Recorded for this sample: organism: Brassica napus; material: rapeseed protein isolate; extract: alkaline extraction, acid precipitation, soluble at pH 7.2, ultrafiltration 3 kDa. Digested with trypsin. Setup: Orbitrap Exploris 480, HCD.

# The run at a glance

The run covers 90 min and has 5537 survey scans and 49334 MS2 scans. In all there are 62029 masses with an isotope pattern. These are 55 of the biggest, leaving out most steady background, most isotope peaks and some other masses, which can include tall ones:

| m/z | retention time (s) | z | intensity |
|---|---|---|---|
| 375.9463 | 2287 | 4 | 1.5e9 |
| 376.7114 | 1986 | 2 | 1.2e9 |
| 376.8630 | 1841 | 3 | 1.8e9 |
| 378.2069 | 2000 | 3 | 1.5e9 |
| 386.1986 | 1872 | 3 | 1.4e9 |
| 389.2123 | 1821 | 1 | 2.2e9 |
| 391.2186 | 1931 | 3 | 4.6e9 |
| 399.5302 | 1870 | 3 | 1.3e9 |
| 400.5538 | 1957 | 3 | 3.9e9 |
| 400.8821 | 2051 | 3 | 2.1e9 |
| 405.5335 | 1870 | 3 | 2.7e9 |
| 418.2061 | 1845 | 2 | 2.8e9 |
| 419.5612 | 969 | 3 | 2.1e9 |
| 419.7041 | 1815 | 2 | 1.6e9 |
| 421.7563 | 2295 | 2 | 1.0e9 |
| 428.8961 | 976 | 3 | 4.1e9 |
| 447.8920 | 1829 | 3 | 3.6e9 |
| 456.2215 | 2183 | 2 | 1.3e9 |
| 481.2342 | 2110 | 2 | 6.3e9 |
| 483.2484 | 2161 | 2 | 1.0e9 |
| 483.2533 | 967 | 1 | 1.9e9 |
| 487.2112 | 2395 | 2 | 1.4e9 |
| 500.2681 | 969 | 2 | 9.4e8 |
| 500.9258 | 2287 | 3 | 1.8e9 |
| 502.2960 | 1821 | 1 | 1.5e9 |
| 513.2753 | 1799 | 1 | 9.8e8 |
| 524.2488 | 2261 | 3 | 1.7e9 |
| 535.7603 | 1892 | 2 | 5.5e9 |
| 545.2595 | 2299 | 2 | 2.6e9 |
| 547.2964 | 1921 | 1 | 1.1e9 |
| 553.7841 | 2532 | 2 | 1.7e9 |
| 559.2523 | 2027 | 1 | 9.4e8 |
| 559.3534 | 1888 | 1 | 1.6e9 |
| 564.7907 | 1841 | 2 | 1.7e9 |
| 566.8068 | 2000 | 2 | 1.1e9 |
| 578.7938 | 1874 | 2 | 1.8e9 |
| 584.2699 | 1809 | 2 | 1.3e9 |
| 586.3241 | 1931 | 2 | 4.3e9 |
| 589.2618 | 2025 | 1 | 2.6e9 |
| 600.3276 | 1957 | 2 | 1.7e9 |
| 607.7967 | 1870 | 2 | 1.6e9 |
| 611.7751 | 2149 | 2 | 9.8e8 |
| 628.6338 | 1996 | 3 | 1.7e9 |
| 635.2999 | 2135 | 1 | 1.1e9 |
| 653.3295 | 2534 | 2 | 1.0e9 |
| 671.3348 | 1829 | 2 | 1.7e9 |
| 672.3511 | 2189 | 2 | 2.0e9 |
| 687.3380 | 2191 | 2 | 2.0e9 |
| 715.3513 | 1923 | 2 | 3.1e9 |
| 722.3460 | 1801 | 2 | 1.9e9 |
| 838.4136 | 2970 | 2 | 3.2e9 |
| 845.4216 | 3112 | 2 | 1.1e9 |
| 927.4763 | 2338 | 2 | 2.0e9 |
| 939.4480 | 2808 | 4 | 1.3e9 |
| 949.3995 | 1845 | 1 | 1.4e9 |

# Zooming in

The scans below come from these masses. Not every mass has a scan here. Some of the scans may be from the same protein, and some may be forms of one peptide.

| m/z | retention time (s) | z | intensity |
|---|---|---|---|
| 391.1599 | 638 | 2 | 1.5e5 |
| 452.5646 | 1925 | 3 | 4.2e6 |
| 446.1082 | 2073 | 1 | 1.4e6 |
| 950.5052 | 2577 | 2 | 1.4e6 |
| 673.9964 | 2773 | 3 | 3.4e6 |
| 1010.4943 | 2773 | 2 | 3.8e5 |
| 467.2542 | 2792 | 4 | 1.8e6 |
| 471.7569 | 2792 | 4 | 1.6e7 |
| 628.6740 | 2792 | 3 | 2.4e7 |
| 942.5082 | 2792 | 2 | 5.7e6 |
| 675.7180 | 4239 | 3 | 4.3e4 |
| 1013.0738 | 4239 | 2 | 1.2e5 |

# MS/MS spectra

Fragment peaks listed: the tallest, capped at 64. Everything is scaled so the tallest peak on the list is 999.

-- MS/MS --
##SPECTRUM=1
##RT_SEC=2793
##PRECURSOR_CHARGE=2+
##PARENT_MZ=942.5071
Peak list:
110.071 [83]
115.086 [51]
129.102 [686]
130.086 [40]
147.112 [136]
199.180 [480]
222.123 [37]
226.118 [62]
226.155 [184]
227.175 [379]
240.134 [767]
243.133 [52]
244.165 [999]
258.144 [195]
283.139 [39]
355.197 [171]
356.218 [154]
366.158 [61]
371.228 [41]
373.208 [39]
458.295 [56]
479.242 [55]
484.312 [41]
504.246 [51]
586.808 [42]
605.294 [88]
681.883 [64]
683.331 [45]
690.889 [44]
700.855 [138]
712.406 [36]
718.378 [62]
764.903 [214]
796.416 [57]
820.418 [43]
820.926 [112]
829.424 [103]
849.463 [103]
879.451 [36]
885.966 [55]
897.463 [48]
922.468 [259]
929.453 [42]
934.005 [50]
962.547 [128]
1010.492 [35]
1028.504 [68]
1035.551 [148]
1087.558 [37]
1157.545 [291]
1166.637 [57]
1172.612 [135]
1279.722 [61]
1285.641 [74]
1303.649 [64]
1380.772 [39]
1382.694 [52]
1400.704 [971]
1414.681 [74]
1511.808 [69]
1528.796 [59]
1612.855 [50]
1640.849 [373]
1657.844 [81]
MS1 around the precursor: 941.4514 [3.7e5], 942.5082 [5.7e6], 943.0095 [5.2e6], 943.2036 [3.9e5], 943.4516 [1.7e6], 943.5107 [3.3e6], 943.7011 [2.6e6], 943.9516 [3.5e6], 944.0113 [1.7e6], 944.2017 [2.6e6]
Labelled peaks:
| m/z | ion |
|---|---|
| 147.112 | y1+ |
| 244.165 | y2+ |
| 373.208 | y3+ |
| 504.246 | y4+ |
| 605.294 | y5+ |
| 718.378 | y6+ |
| 922.468 | y8+ |
| 1035.551 | y9+ |
| 1172.612 | y10+ |
| 586.808 | y10++ |
| 1303.649 | y11+ |
| 1400.704 | y12+ |
| 700.855 | y12++ |
| 1528.796 | y13+ |
| 764.903 | y13++ |
| 1657.844 | y14+ |
| 829.424 | y14++ |
| 885.966 | y15++ |
| 227.175 | b2+ |
| 356.218 | b3+ |
| 484.312 | b4+ |
| 712.406 | b6+ |
| 849.463 | b7+ |
| 962.547 | b8+ |
| 1166.637 | b10+ |
| 1279.722 | b11+ |
| 1380.772 | b12+ |
| 690.889 | b12++ |
| 1511.808 | b13+ |
| 1640.849 | b14+ |
| 820.926 | b14++ |
| 129.102 | y1-H2O+ |
| 130.086 | y1-NH3+ |
| 226.155 | y2-H2O+ |
| 355.197 | y3-H2O+ |
| 1285.641 | y11-H2O+ |
| 1382.694 | y12-H2O+ |
| 820.418 | y14-H2O++ |
| 681.883 | b12-H2O++ |
| 199.180 | a2+ |
| 1612.855 | a14+ |
| 240.134 | int EK-H2O |
| 243.133 | int IE |
| 258.144 | int EK |
| 366.158 | int PMH |
| 371.228 | int IEK |
| 479.242 | int PMHI |
| 683.331 | int PMHIGF |
| 110.071 | immonium H |
Plausible peptides:
1. IIEKPMHIGFLTMEPK (prob. 0.99)

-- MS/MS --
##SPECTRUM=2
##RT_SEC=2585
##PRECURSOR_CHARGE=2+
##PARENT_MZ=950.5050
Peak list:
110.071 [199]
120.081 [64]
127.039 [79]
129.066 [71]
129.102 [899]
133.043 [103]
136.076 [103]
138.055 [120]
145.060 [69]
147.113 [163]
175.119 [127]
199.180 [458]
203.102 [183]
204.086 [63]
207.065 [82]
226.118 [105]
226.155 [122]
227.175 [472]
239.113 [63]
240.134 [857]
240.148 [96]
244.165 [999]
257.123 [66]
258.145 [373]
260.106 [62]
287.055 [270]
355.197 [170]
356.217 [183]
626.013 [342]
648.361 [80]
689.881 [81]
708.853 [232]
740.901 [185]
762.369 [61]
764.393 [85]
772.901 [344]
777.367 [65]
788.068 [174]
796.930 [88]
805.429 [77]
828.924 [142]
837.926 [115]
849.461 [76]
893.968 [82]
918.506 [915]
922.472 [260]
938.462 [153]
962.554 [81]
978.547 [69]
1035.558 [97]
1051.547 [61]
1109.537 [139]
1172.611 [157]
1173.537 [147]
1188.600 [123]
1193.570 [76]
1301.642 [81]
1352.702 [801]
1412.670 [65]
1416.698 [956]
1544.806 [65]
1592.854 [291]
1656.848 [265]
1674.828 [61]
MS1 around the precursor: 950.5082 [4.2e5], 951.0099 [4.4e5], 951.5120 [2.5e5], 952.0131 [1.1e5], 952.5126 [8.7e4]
Relative to scan 1, this peptide measures about 16.00 Da heavier. The peaks in common include scan 1's b2+, b3+, b7+, b8+, y1+ and y2+. Moved by the same mass, divided by the ion's charge: scan 1's b14+ to 1656.848, b14++ to 828.924, y8+ to 938.462, y9+ to 1051.547, y10+ to 1188.600.
Labelled peaks:
| m/z | ion |
|---|---|
| 147.113 | y1+ |
| 244.165 | y2+ |
| 938.462 | y8+ |
| 1051.547 | y9+ |
| 1188.600 | y10+ |
| 1416.698 | y12+ |
| 708.853 | y12++ |
| 1544.806 | y13+ |
| 772.901 | y13++ |
| 893.968 | y15++ |
| 227.175 | b2+ |
| 356.217 | b3+ |
| 849.461 | b7+ |
| 962.554 | b8+ |
| 1656.848 | b14+ |
| 828.924 | b14++ |
| 129.102 | y1-H2O+ |
| 226.155 | y2-H2O+ |
| 355.197 | y3-H2O+ |
| 1301.642 | y11-H2O+ |
| 1352.702 | y12-CH4SO+ |
| 740.901 | y13-CH4SO++ |
| 1592.854 | b14-CH4SO+ |
| 199.180 | a2+ |
| 918.506 | precursor-CH4SO++ |
| 110.071 | immonium H |
| 120.081 | immonium F |
Plausible peptides:
1. IIEKPMHIGFLTM[Oxidation]EPK (prob. 0.75)
2. IIEKPM[Oxidation]HIGFLTMEPK (prob. 0.25)

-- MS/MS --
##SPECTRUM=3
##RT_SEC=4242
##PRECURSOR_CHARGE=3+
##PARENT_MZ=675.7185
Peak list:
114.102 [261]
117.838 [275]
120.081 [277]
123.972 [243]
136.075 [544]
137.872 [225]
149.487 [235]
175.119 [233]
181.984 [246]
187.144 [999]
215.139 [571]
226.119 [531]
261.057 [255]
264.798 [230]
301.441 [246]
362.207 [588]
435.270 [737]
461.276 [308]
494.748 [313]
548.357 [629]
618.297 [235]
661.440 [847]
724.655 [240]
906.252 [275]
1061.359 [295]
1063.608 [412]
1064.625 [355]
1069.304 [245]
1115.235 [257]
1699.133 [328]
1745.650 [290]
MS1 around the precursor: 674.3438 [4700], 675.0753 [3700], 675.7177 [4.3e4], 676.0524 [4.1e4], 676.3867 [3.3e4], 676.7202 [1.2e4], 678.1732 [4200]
Labelled peaks:
| m/z | ion |
|---|---|
| 175.119 | y1+ |
| 435.270 | y3+ |
| 548.357 | y4+ |
| 661.440 | y5+ |
| 1063.608 | y9+ |
| 215.139 | b2+ |
| 362.207 | b3+ |
| 461.276 | b4+ |
| 187.144 | a2+ |
| 226.119 | int PQ |
| 120.081 | immonium F |
| 136.075 | immonium Y |
Plausible peptides:
1. TLFVPQYLDSSLLIFIR (prob. 0.99)

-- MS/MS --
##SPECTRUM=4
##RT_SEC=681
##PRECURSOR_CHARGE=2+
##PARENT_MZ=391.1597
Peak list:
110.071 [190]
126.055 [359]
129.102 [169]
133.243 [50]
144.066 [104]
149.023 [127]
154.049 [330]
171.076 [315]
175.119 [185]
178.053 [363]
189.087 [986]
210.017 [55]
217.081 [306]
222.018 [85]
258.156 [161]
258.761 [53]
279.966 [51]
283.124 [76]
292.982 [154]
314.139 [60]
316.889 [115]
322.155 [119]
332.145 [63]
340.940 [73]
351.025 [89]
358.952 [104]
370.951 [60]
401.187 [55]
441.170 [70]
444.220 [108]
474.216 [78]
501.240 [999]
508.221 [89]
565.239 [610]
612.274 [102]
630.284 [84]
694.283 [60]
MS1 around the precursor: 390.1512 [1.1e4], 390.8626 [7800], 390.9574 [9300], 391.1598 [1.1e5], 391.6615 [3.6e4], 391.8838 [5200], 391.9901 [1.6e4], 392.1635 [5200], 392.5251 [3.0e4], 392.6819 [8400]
Labelled peaks:
| m/z | ion |
|---|---|
| 175.119 | y1+ |
| 322.155 | y2+ |
| 508.221 | y4+ |
| 565.239 | y5+ |
| 283.124 | y5++ |
| 694.283 | y6+ |
| 217.081 | b2+ |
| 258.156 | y2-CH4SO+ |
| 444.220 | y4-CH4SO+ |
| 501.240 | y5-CH4SO+ |
| 630.284 | y6-CH4SO+ |
| 189.087 | a2+ |
Plausible peptides:
1. SEGGEM[Oxidation]R (prob. 0.99)

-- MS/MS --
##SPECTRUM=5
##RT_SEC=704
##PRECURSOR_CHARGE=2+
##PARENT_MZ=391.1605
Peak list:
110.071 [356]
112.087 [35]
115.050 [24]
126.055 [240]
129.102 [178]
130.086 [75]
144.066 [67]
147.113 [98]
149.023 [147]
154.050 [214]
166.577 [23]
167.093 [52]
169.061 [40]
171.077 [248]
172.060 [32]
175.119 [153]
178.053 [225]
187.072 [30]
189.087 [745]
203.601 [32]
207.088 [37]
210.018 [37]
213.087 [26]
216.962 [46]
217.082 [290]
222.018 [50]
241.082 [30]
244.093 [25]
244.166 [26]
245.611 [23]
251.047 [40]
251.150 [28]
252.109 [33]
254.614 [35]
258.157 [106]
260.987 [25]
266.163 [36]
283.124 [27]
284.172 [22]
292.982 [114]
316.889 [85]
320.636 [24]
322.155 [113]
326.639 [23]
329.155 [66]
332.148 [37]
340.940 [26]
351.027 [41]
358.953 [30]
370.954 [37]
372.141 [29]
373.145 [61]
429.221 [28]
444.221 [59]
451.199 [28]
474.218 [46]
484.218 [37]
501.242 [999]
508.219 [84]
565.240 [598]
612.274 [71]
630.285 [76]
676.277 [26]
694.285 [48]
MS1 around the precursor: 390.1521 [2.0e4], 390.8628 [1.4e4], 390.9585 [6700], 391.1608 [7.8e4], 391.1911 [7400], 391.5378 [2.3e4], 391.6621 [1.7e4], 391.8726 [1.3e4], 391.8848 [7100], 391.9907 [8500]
Same precursor as scan 4 and at about the same time. The peaks in common include that scan's b2+, y1+, y2+, y4+, y5+, y5++ and y6+.
Labelled peaks:
| m/z | ion |
|---|---|
| 175.119 | y1+ |
| 322.155 | y2+ |
| 451.199 | y3+ |
| 508.219 | y4+ |
| 254.614 | y4++ |
| 565.240 | y5+ |
| 283.124 | y5++ |
| 694.285 | y6+ |
| 217.082 | b2+ |
| 258.157 | y2-CH4SO+ |
| 444.221 | y4-CH4SO+ |
| 245.611 | y4-H2O++ |
| 501.242 | y5-CH4SO+ |
| 630.285 | y6-CH4SO+ |
| 676.277 | y6-H2O+ |
| 189.087 | a2+ |
| 244.093 | int EGG |
| 112.087 | immonium R-NH3 |
Plausible peptides:
1. SEGGEM[Oxidation]R (prob. 0.95)

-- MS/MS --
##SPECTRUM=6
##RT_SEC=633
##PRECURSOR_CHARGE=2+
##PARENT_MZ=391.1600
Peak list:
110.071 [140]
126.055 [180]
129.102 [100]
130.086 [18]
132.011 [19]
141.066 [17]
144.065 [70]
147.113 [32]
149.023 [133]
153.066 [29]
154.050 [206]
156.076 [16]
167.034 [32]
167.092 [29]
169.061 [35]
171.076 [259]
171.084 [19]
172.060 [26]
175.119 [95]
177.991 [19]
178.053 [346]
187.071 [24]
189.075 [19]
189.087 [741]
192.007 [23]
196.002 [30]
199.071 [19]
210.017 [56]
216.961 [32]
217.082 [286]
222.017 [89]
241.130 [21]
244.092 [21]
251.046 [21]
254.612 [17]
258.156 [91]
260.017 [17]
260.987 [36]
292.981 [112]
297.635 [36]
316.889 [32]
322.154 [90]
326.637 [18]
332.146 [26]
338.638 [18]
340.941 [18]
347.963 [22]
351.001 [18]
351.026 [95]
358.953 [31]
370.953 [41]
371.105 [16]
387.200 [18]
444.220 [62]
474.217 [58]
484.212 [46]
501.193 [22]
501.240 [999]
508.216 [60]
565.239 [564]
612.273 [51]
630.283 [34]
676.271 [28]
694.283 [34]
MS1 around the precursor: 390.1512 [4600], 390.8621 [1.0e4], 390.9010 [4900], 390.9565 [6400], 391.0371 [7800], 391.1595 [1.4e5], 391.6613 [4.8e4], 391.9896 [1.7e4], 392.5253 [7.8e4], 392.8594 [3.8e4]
The same precursor as scan 4. Shared peaks include scan 4's b2+, y1+, y2+, y4+, y5+ and y6+.
Labelled peaks:
| m/z | ion |
|---|---|
| 175.119 | y1+ |
| 322.154 | y2+ |
| 508.216 | y4+ |
| 254.612 | y4++ |
| 565.239 | y5+ |
| 694.283 | y6+ |
| 217.082 | b2+ |
| 258.156 | y2-CH4SO+ |
| 387.200 | y3-CH4SO+ |
| 444.220 | y4-CH4SO+ |
| 501.240 | y5-CH4SO+ |
| 630.283 | y6-CH4SO+ |
| 676.271 | y6-H2O+ |
| 338.638 | y6-H2O++ |
| 199.071 | b2-H2O+ |
| 189.087 | a2+ |
| 244.092 | int EGG |
Plausible peptides:
1. SEGGEM[Oxidation]R (prob. 0.80)

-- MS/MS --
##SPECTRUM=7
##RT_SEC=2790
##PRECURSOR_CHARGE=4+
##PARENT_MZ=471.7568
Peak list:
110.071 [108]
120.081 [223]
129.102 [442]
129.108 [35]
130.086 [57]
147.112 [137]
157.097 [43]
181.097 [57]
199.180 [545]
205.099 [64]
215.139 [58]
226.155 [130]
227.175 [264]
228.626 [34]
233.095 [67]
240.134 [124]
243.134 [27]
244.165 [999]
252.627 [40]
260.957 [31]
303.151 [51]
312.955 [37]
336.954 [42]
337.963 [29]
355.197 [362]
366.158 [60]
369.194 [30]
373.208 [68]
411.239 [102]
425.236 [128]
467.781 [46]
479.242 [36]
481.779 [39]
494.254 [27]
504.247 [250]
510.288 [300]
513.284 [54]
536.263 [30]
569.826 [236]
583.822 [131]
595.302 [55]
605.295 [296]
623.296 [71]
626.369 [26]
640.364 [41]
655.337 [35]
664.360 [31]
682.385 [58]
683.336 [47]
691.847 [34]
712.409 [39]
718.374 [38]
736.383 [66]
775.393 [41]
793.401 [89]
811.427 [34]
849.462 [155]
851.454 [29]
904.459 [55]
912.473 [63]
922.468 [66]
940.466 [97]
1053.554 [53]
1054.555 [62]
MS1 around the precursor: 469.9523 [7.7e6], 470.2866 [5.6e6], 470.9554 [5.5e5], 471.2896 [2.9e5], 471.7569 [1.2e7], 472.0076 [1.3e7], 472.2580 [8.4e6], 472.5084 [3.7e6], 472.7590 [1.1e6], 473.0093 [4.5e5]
The same neutral mass as scan 1, in a different charge state and at about the same time. The peaks in common include scan 1's b7+, y1+, y2+, y3+, y4+, y5+, y6+ and y8+.
Labelled peaks:
| m/z | ion |
|---|---|
| 147.112 | y1+ |
| 244.165 | y2+ |
| 373.208 | y3+ |
| 504.247 | y4+ |
| 252.627 | y4++ |
| 605.295 | y5+ |
| 303.151 | y5++ |
| 718.374 | y6+ |
| 922.468 | y8+ |
| 227.175 | b2+ |
| 712.409 | b6+ |
| 849.462 | b7+ |
| 425.236 | b7++ |
| 481.779 | b8++ |
| 510.288 | b9++ |
| 583.822 | b10++ |
| 640.364 | b11++ |
| 129.102 | y1-H2O+ |
| 130.086 | y1-NH3+ |
| 226.155 | y2-H2O+ |
| 355.197 | y3-H2O+ |
| 904.459 | y8-H2O+ |
| 691.847 | y12-H2O++ |
| 199.180 | a2+ |
| 205.099 | int TM-CO |
| 215.139 | int LT |
| 233.095 | int TM |
| 243.134 | int IE |
| 366.158 | int PMH |
| 479.242 | int PMHI |
| 494.254 | int KPMH |
| 536.263 | int PMHIG |
| 683.336 | int PMHIGF |
| 110.071 | immonium H |
| 120.081 | immonium F |
Plausible peptides:
1. IIEKPMHIGFLTMEPK (prob. 0.99)

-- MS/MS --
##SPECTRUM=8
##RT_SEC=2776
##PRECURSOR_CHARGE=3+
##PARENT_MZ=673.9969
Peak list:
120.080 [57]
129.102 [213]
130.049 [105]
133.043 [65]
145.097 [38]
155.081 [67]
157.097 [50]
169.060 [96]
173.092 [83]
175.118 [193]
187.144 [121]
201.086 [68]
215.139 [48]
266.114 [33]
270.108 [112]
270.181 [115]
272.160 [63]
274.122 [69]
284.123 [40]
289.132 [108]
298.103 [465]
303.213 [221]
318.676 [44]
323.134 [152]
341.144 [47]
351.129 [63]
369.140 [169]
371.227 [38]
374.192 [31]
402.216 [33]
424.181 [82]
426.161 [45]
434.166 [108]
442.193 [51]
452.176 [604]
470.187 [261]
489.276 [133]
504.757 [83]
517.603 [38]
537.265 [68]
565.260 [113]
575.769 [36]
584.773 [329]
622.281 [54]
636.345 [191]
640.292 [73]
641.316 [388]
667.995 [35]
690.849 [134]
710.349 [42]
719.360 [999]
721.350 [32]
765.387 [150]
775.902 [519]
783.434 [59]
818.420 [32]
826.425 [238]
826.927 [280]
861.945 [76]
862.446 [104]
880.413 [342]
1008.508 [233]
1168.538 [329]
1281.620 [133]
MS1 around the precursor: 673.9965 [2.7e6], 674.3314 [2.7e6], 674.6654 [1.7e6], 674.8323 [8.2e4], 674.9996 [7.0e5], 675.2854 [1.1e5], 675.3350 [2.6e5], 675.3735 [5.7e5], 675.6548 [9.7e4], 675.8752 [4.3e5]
Labelled peaks:
| m/z | ion |
|---|---|
| 175.118 | y1+ |
| 303.213 | y2+ |
| 489.276 | y4+ |
| 636.345 | y5+ |
| 318.676 | y5++ |
| 765.387 | y6+ |
| 880.413 | y7+ |
| 1008.508 | y8+ |
| 504.757 | y8++ |
| 1168.538 | y9+ |
| 584.773 | y9++ |
| 1281.620 | y10+ |
| 641.316 | y10++ |
| 690.849 | y11++ |
| 719.360 | y12++ |
| 775.902 | y13++ |
| 826.425 | y14++ |
| 861.945 | y15++ |
| 169.060 | b2+ |
| 298.103 | b3+ |
| 369.140 | b4+ |
| 470.187 | b5+ |
| 640.292 | b7+ |
| 374.192 | y6-H2O++ |
| 575.769 | y9-H2O++ |
| 710.349 | y12-H2O++ |
| 351.129 | b4-H2O+ |
| 452.176 | b5-H2O+ |
| 565.260 | b6-H2O+ |
| 622.281 | b7-H2O+ |
| 721.350 | b8-H2O+ |
| 270.108 | a3+ |
| 341.144 | a4+ |
| 442.193 | a5+ |
| 667.995 | precursor-H2O+++ |
| 129.102 | int GV-CO |
| 145.097 | int AT-CO |
| 155.081 | int AT-H2O |
| 157.097 | int GV |
| 173.092 | int AT |
| 187.144 | int TL-CO |
| 201.086 | int EA |
| 215.139 | int TL |
| 270.181 | int LGV |
| 272.160 | int TLG |
| 274.122 | int IC[Carbamidomethyl] |
| 289.132 | int C[Carbamidomethyl]K |
| 371.227 | int TLGV |
| 402.216 | int IC[Carbamidomethyl]K |
| 120.080 | immonium F |
| 133.043 | immonium C(cam) |
| 826.927 | y14++ isotope |
| 862.446 | y15++ isotope |
Plausible peptides:
1. [Gln->pyro-Glu]-QGEATLGVIC[Carbamidomethyl]KDEFGEKR (prob. 0.99)

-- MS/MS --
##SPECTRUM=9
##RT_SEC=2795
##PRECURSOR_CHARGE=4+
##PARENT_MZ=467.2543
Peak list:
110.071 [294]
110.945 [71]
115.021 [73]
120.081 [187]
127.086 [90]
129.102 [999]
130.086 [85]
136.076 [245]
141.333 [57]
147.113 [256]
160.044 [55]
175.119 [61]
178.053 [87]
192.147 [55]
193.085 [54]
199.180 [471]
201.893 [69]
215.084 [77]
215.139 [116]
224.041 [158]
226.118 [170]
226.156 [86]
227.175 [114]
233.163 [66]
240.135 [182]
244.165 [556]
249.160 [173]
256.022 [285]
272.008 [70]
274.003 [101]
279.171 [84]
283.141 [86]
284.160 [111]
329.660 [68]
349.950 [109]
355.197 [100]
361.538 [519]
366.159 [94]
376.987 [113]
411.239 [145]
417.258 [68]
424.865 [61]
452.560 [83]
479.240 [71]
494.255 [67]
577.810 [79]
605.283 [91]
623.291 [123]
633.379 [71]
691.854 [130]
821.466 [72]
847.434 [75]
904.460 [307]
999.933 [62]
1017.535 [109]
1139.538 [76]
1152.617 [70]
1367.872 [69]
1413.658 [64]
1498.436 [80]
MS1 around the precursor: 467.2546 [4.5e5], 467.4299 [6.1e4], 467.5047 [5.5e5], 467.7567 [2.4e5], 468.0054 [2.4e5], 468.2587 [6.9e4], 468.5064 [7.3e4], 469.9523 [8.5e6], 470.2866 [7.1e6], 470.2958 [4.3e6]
Relative to scan 7, this peptide measures about 18.01 Da lighter. The peaks in common include that scan's b2+, y1+ and y2+. Moved by the same mass: scan 7's y8+ to 904.460.
Labelled peaks:
| m/z | ion |
|---|---|
| 147.113 | y1+ |
| 244.165 | y2+ |
| 847.434 | y7+ |
| 904.460 | y8+ |
| 1017.535 | y9+ |
| 577.810 | y10++ |
| 691.854 | y12++ |
| 227.175 | b2+ |
| 129.102 | y1-H2O+ |
| 130.086 | y1-NH3+ |
| 226.156 | y2-H2O+ |
| 355.197 | y3-H2O+ |
| 199.180 | a2+ |
| 366.159 | int PMH |
| 479.240 | int PMHI |
| 494.255 | int KPMH |
| 110.071 | immonium H |
| 120.081 | immonium F |
Plausible peptides:
1. IIEKPMHIGFLT[Dehydrated]MEPK (prob. 0.55)
2. IIEKPMHIGFLTME[Dehydrated]PK (prob. 0.35)

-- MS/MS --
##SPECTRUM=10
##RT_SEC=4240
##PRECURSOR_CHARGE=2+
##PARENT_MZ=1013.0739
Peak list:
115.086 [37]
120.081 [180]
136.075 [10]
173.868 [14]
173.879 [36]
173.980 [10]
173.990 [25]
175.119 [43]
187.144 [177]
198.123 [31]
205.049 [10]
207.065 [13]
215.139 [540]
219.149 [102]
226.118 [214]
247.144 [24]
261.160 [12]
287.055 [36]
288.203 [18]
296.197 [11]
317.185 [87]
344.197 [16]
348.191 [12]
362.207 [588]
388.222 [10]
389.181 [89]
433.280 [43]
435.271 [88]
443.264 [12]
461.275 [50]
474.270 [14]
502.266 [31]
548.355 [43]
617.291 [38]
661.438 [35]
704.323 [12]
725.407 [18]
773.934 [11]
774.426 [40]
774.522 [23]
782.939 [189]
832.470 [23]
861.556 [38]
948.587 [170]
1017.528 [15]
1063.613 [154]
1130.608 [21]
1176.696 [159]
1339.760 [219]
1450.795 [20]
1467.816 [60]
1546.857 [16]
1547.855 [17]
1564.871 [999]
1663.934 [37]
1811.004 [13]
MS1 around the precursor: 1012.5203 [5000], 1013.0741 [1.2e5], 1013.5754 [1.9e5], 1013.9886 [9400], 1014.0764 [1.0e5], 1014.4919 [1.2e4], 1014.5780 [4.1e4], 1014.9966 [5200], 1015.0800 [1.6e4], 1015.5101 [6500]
Same neutral mass as scan 3, in a different charge state and at about the same time. Recurring here: scan 3's b2+, b3+, b4+, y1+, y3+, y4+, y5+ and y9+.
Labelled peaks:
| m/z | ion |
|---|---|
| 175.119 | y1+ |
| 288.203 | y2+ |
| 435.271 | y3+ |
| 548.355 | y4+ |
| 661.438 | y5+ |
| 774.522 | y6+ |
| 861.556 | y7+ |
| 948.587 | y8+ |
| 1063.613 | y9+ |
| 1176.696 | y10+ |
| 1339.760 | y11+ |
| 1467.816 | y12+ |
| 1564.871 | y13+ |
| 782.939 | y13++ |
| 1663.934 | y14+ |
| 832.470 | y14++ |
| 1811.004 | y15+ |
| 215.139 | b2+ |
| 362.207 | b3+ |
| 461.275 | b4+ |
| 1450.795 | y12-NH3+ |
| 725.407 | y12-H2O++ |
| 1546.857 | y13-H2O+ |
| 1547.855 | y13-NH3+ |
| 773.934 | y13-H2O++ |
| 774.426 | y13-NH3++ |
| 344.197 | b3-H2O+ |
| 443.264 | b4-H2O+ |
| 187.144 | a2+ |
| 433.280 | a4+ |
| 198.123 | int PQ-CO |
| 219.149 | int FV-CO |
| 226.118 | int PQ |
| 247.144 | int FV |
| 261.160 | int LF |
| 389.181 | int PQY |
| 502.266 | int PQYL |
| 617.291 | int PQYLD |
| 704.323 | int PQYLDS |
| 120.081 | immonium F |
| 136.075 | immonium Y |
Plausible peptides:
1. TLFVPQYLDSSLLIFIR (prob. 0.99)

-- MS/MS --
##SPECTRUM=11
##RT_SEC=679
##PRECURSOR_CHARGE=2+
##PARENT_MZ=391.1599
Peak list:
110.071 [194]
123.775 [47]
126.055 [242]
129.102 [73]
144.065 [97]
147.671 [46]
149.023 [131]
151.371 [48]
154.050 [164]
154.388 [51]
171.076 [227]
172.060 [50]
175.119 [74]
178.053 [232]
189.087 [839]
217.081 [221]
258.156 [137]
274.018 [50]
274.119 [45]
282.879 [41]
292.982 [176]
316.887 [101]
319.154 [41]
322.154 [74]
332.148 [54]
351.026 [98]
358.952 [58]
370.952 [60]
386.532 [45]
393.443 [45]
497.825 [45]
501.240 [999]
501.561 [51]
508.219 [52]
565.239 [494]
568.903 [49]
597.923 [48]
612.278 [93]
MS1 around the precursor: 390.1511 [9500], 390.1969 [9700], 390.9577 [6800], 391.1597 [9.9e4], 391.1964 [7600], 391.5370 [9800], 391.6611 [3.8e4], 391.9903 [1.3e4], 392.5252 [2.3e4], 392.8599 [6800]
The same precursor as scan 4 and at about the same time. Recurring here: scan 4's b2+, y1+, y2+, y4+ and y5+.
Labelled peaks:
| m/z | ion |
|---|---|
| 175.119 | y1+ |
| 322.154 | y2+ |
| 508.219 | y4+ |
| 565.239 | y5+ |
| 217.081 | b2+ |
| 258.156 | y2-CH4SO+ |
| 501.240 | y5-CH4SO+ |
| 274.119 | y5-H2O++ |
| 189.087 | a2+ |
Plausible peptides:
1. SEGGEM[Oxidation]R (prob. 0.98)

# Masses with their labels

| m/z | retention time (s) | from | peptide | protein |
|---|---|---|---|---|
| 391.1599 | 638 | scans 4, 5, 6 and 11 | SEGGEM[Oxidation]R | BnaC04g15710D protein (A0A078FTS7) |
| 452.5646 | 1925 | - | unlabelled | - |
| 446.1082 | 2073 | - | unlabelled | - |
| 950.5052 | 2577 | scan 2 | IIEKPMHIGFLTM[Oxidation]EPK (site uncertain) | BnaC04g15710D protein (A0A078FTS7) |
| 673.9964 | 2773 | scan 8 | [Gln->pyro-Glu]-QGEATLGVIC[Carbamidomethyl]KDEFGEKR | BnaC04g15710D protein (A0A078FTS7) |
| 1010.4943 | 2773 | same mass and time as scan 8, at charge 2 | [Gln->pyro-Glu]-QGEATLGVIC[Carbamidomethyl]KDEFGEKR | BnaC04g15710D protein (A0A078FTS7) |
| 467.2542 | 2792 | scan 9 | IIEKPMHIGFLT[Dehydrated]MEPK (site uncertain) | BnaC04g15710D protein (A0A078FTS7) |
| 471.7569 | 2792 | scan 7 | IIEKPMHIGFLTMEPK | BnaC04g15710D protein (A0A078FTS7) |
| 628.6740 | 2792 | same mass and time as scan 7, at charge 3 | IIEKPMHIGFLTMEPK | BnaC04g15710D protein (A0A078FTS7) |
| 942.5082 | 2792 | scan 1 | IIEKPMHIGFLTMEPK | BnaC04g15710D protein (A0A078FTS7) |
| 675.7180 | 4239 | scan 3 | TLFVPQYLDSSLLIFIR | BnaC04g15710D protein (A0A078FTS7) |
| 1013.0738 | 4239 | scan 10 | TLFVPQYLDSSLLIFIR | BnaC04g15710D protein (A0A078FTS7) |

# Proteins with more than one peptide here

- Scans 1, 2, 3, 4, 5, 7, 8, 9, 10 and 11: 4 peptides of BnaC04g15710D protein (BnaC04g15710D, A0A078FTS7). These scans cover residues 61-67 and 76-126 of its 472 residues. Scan 6 may belong here too.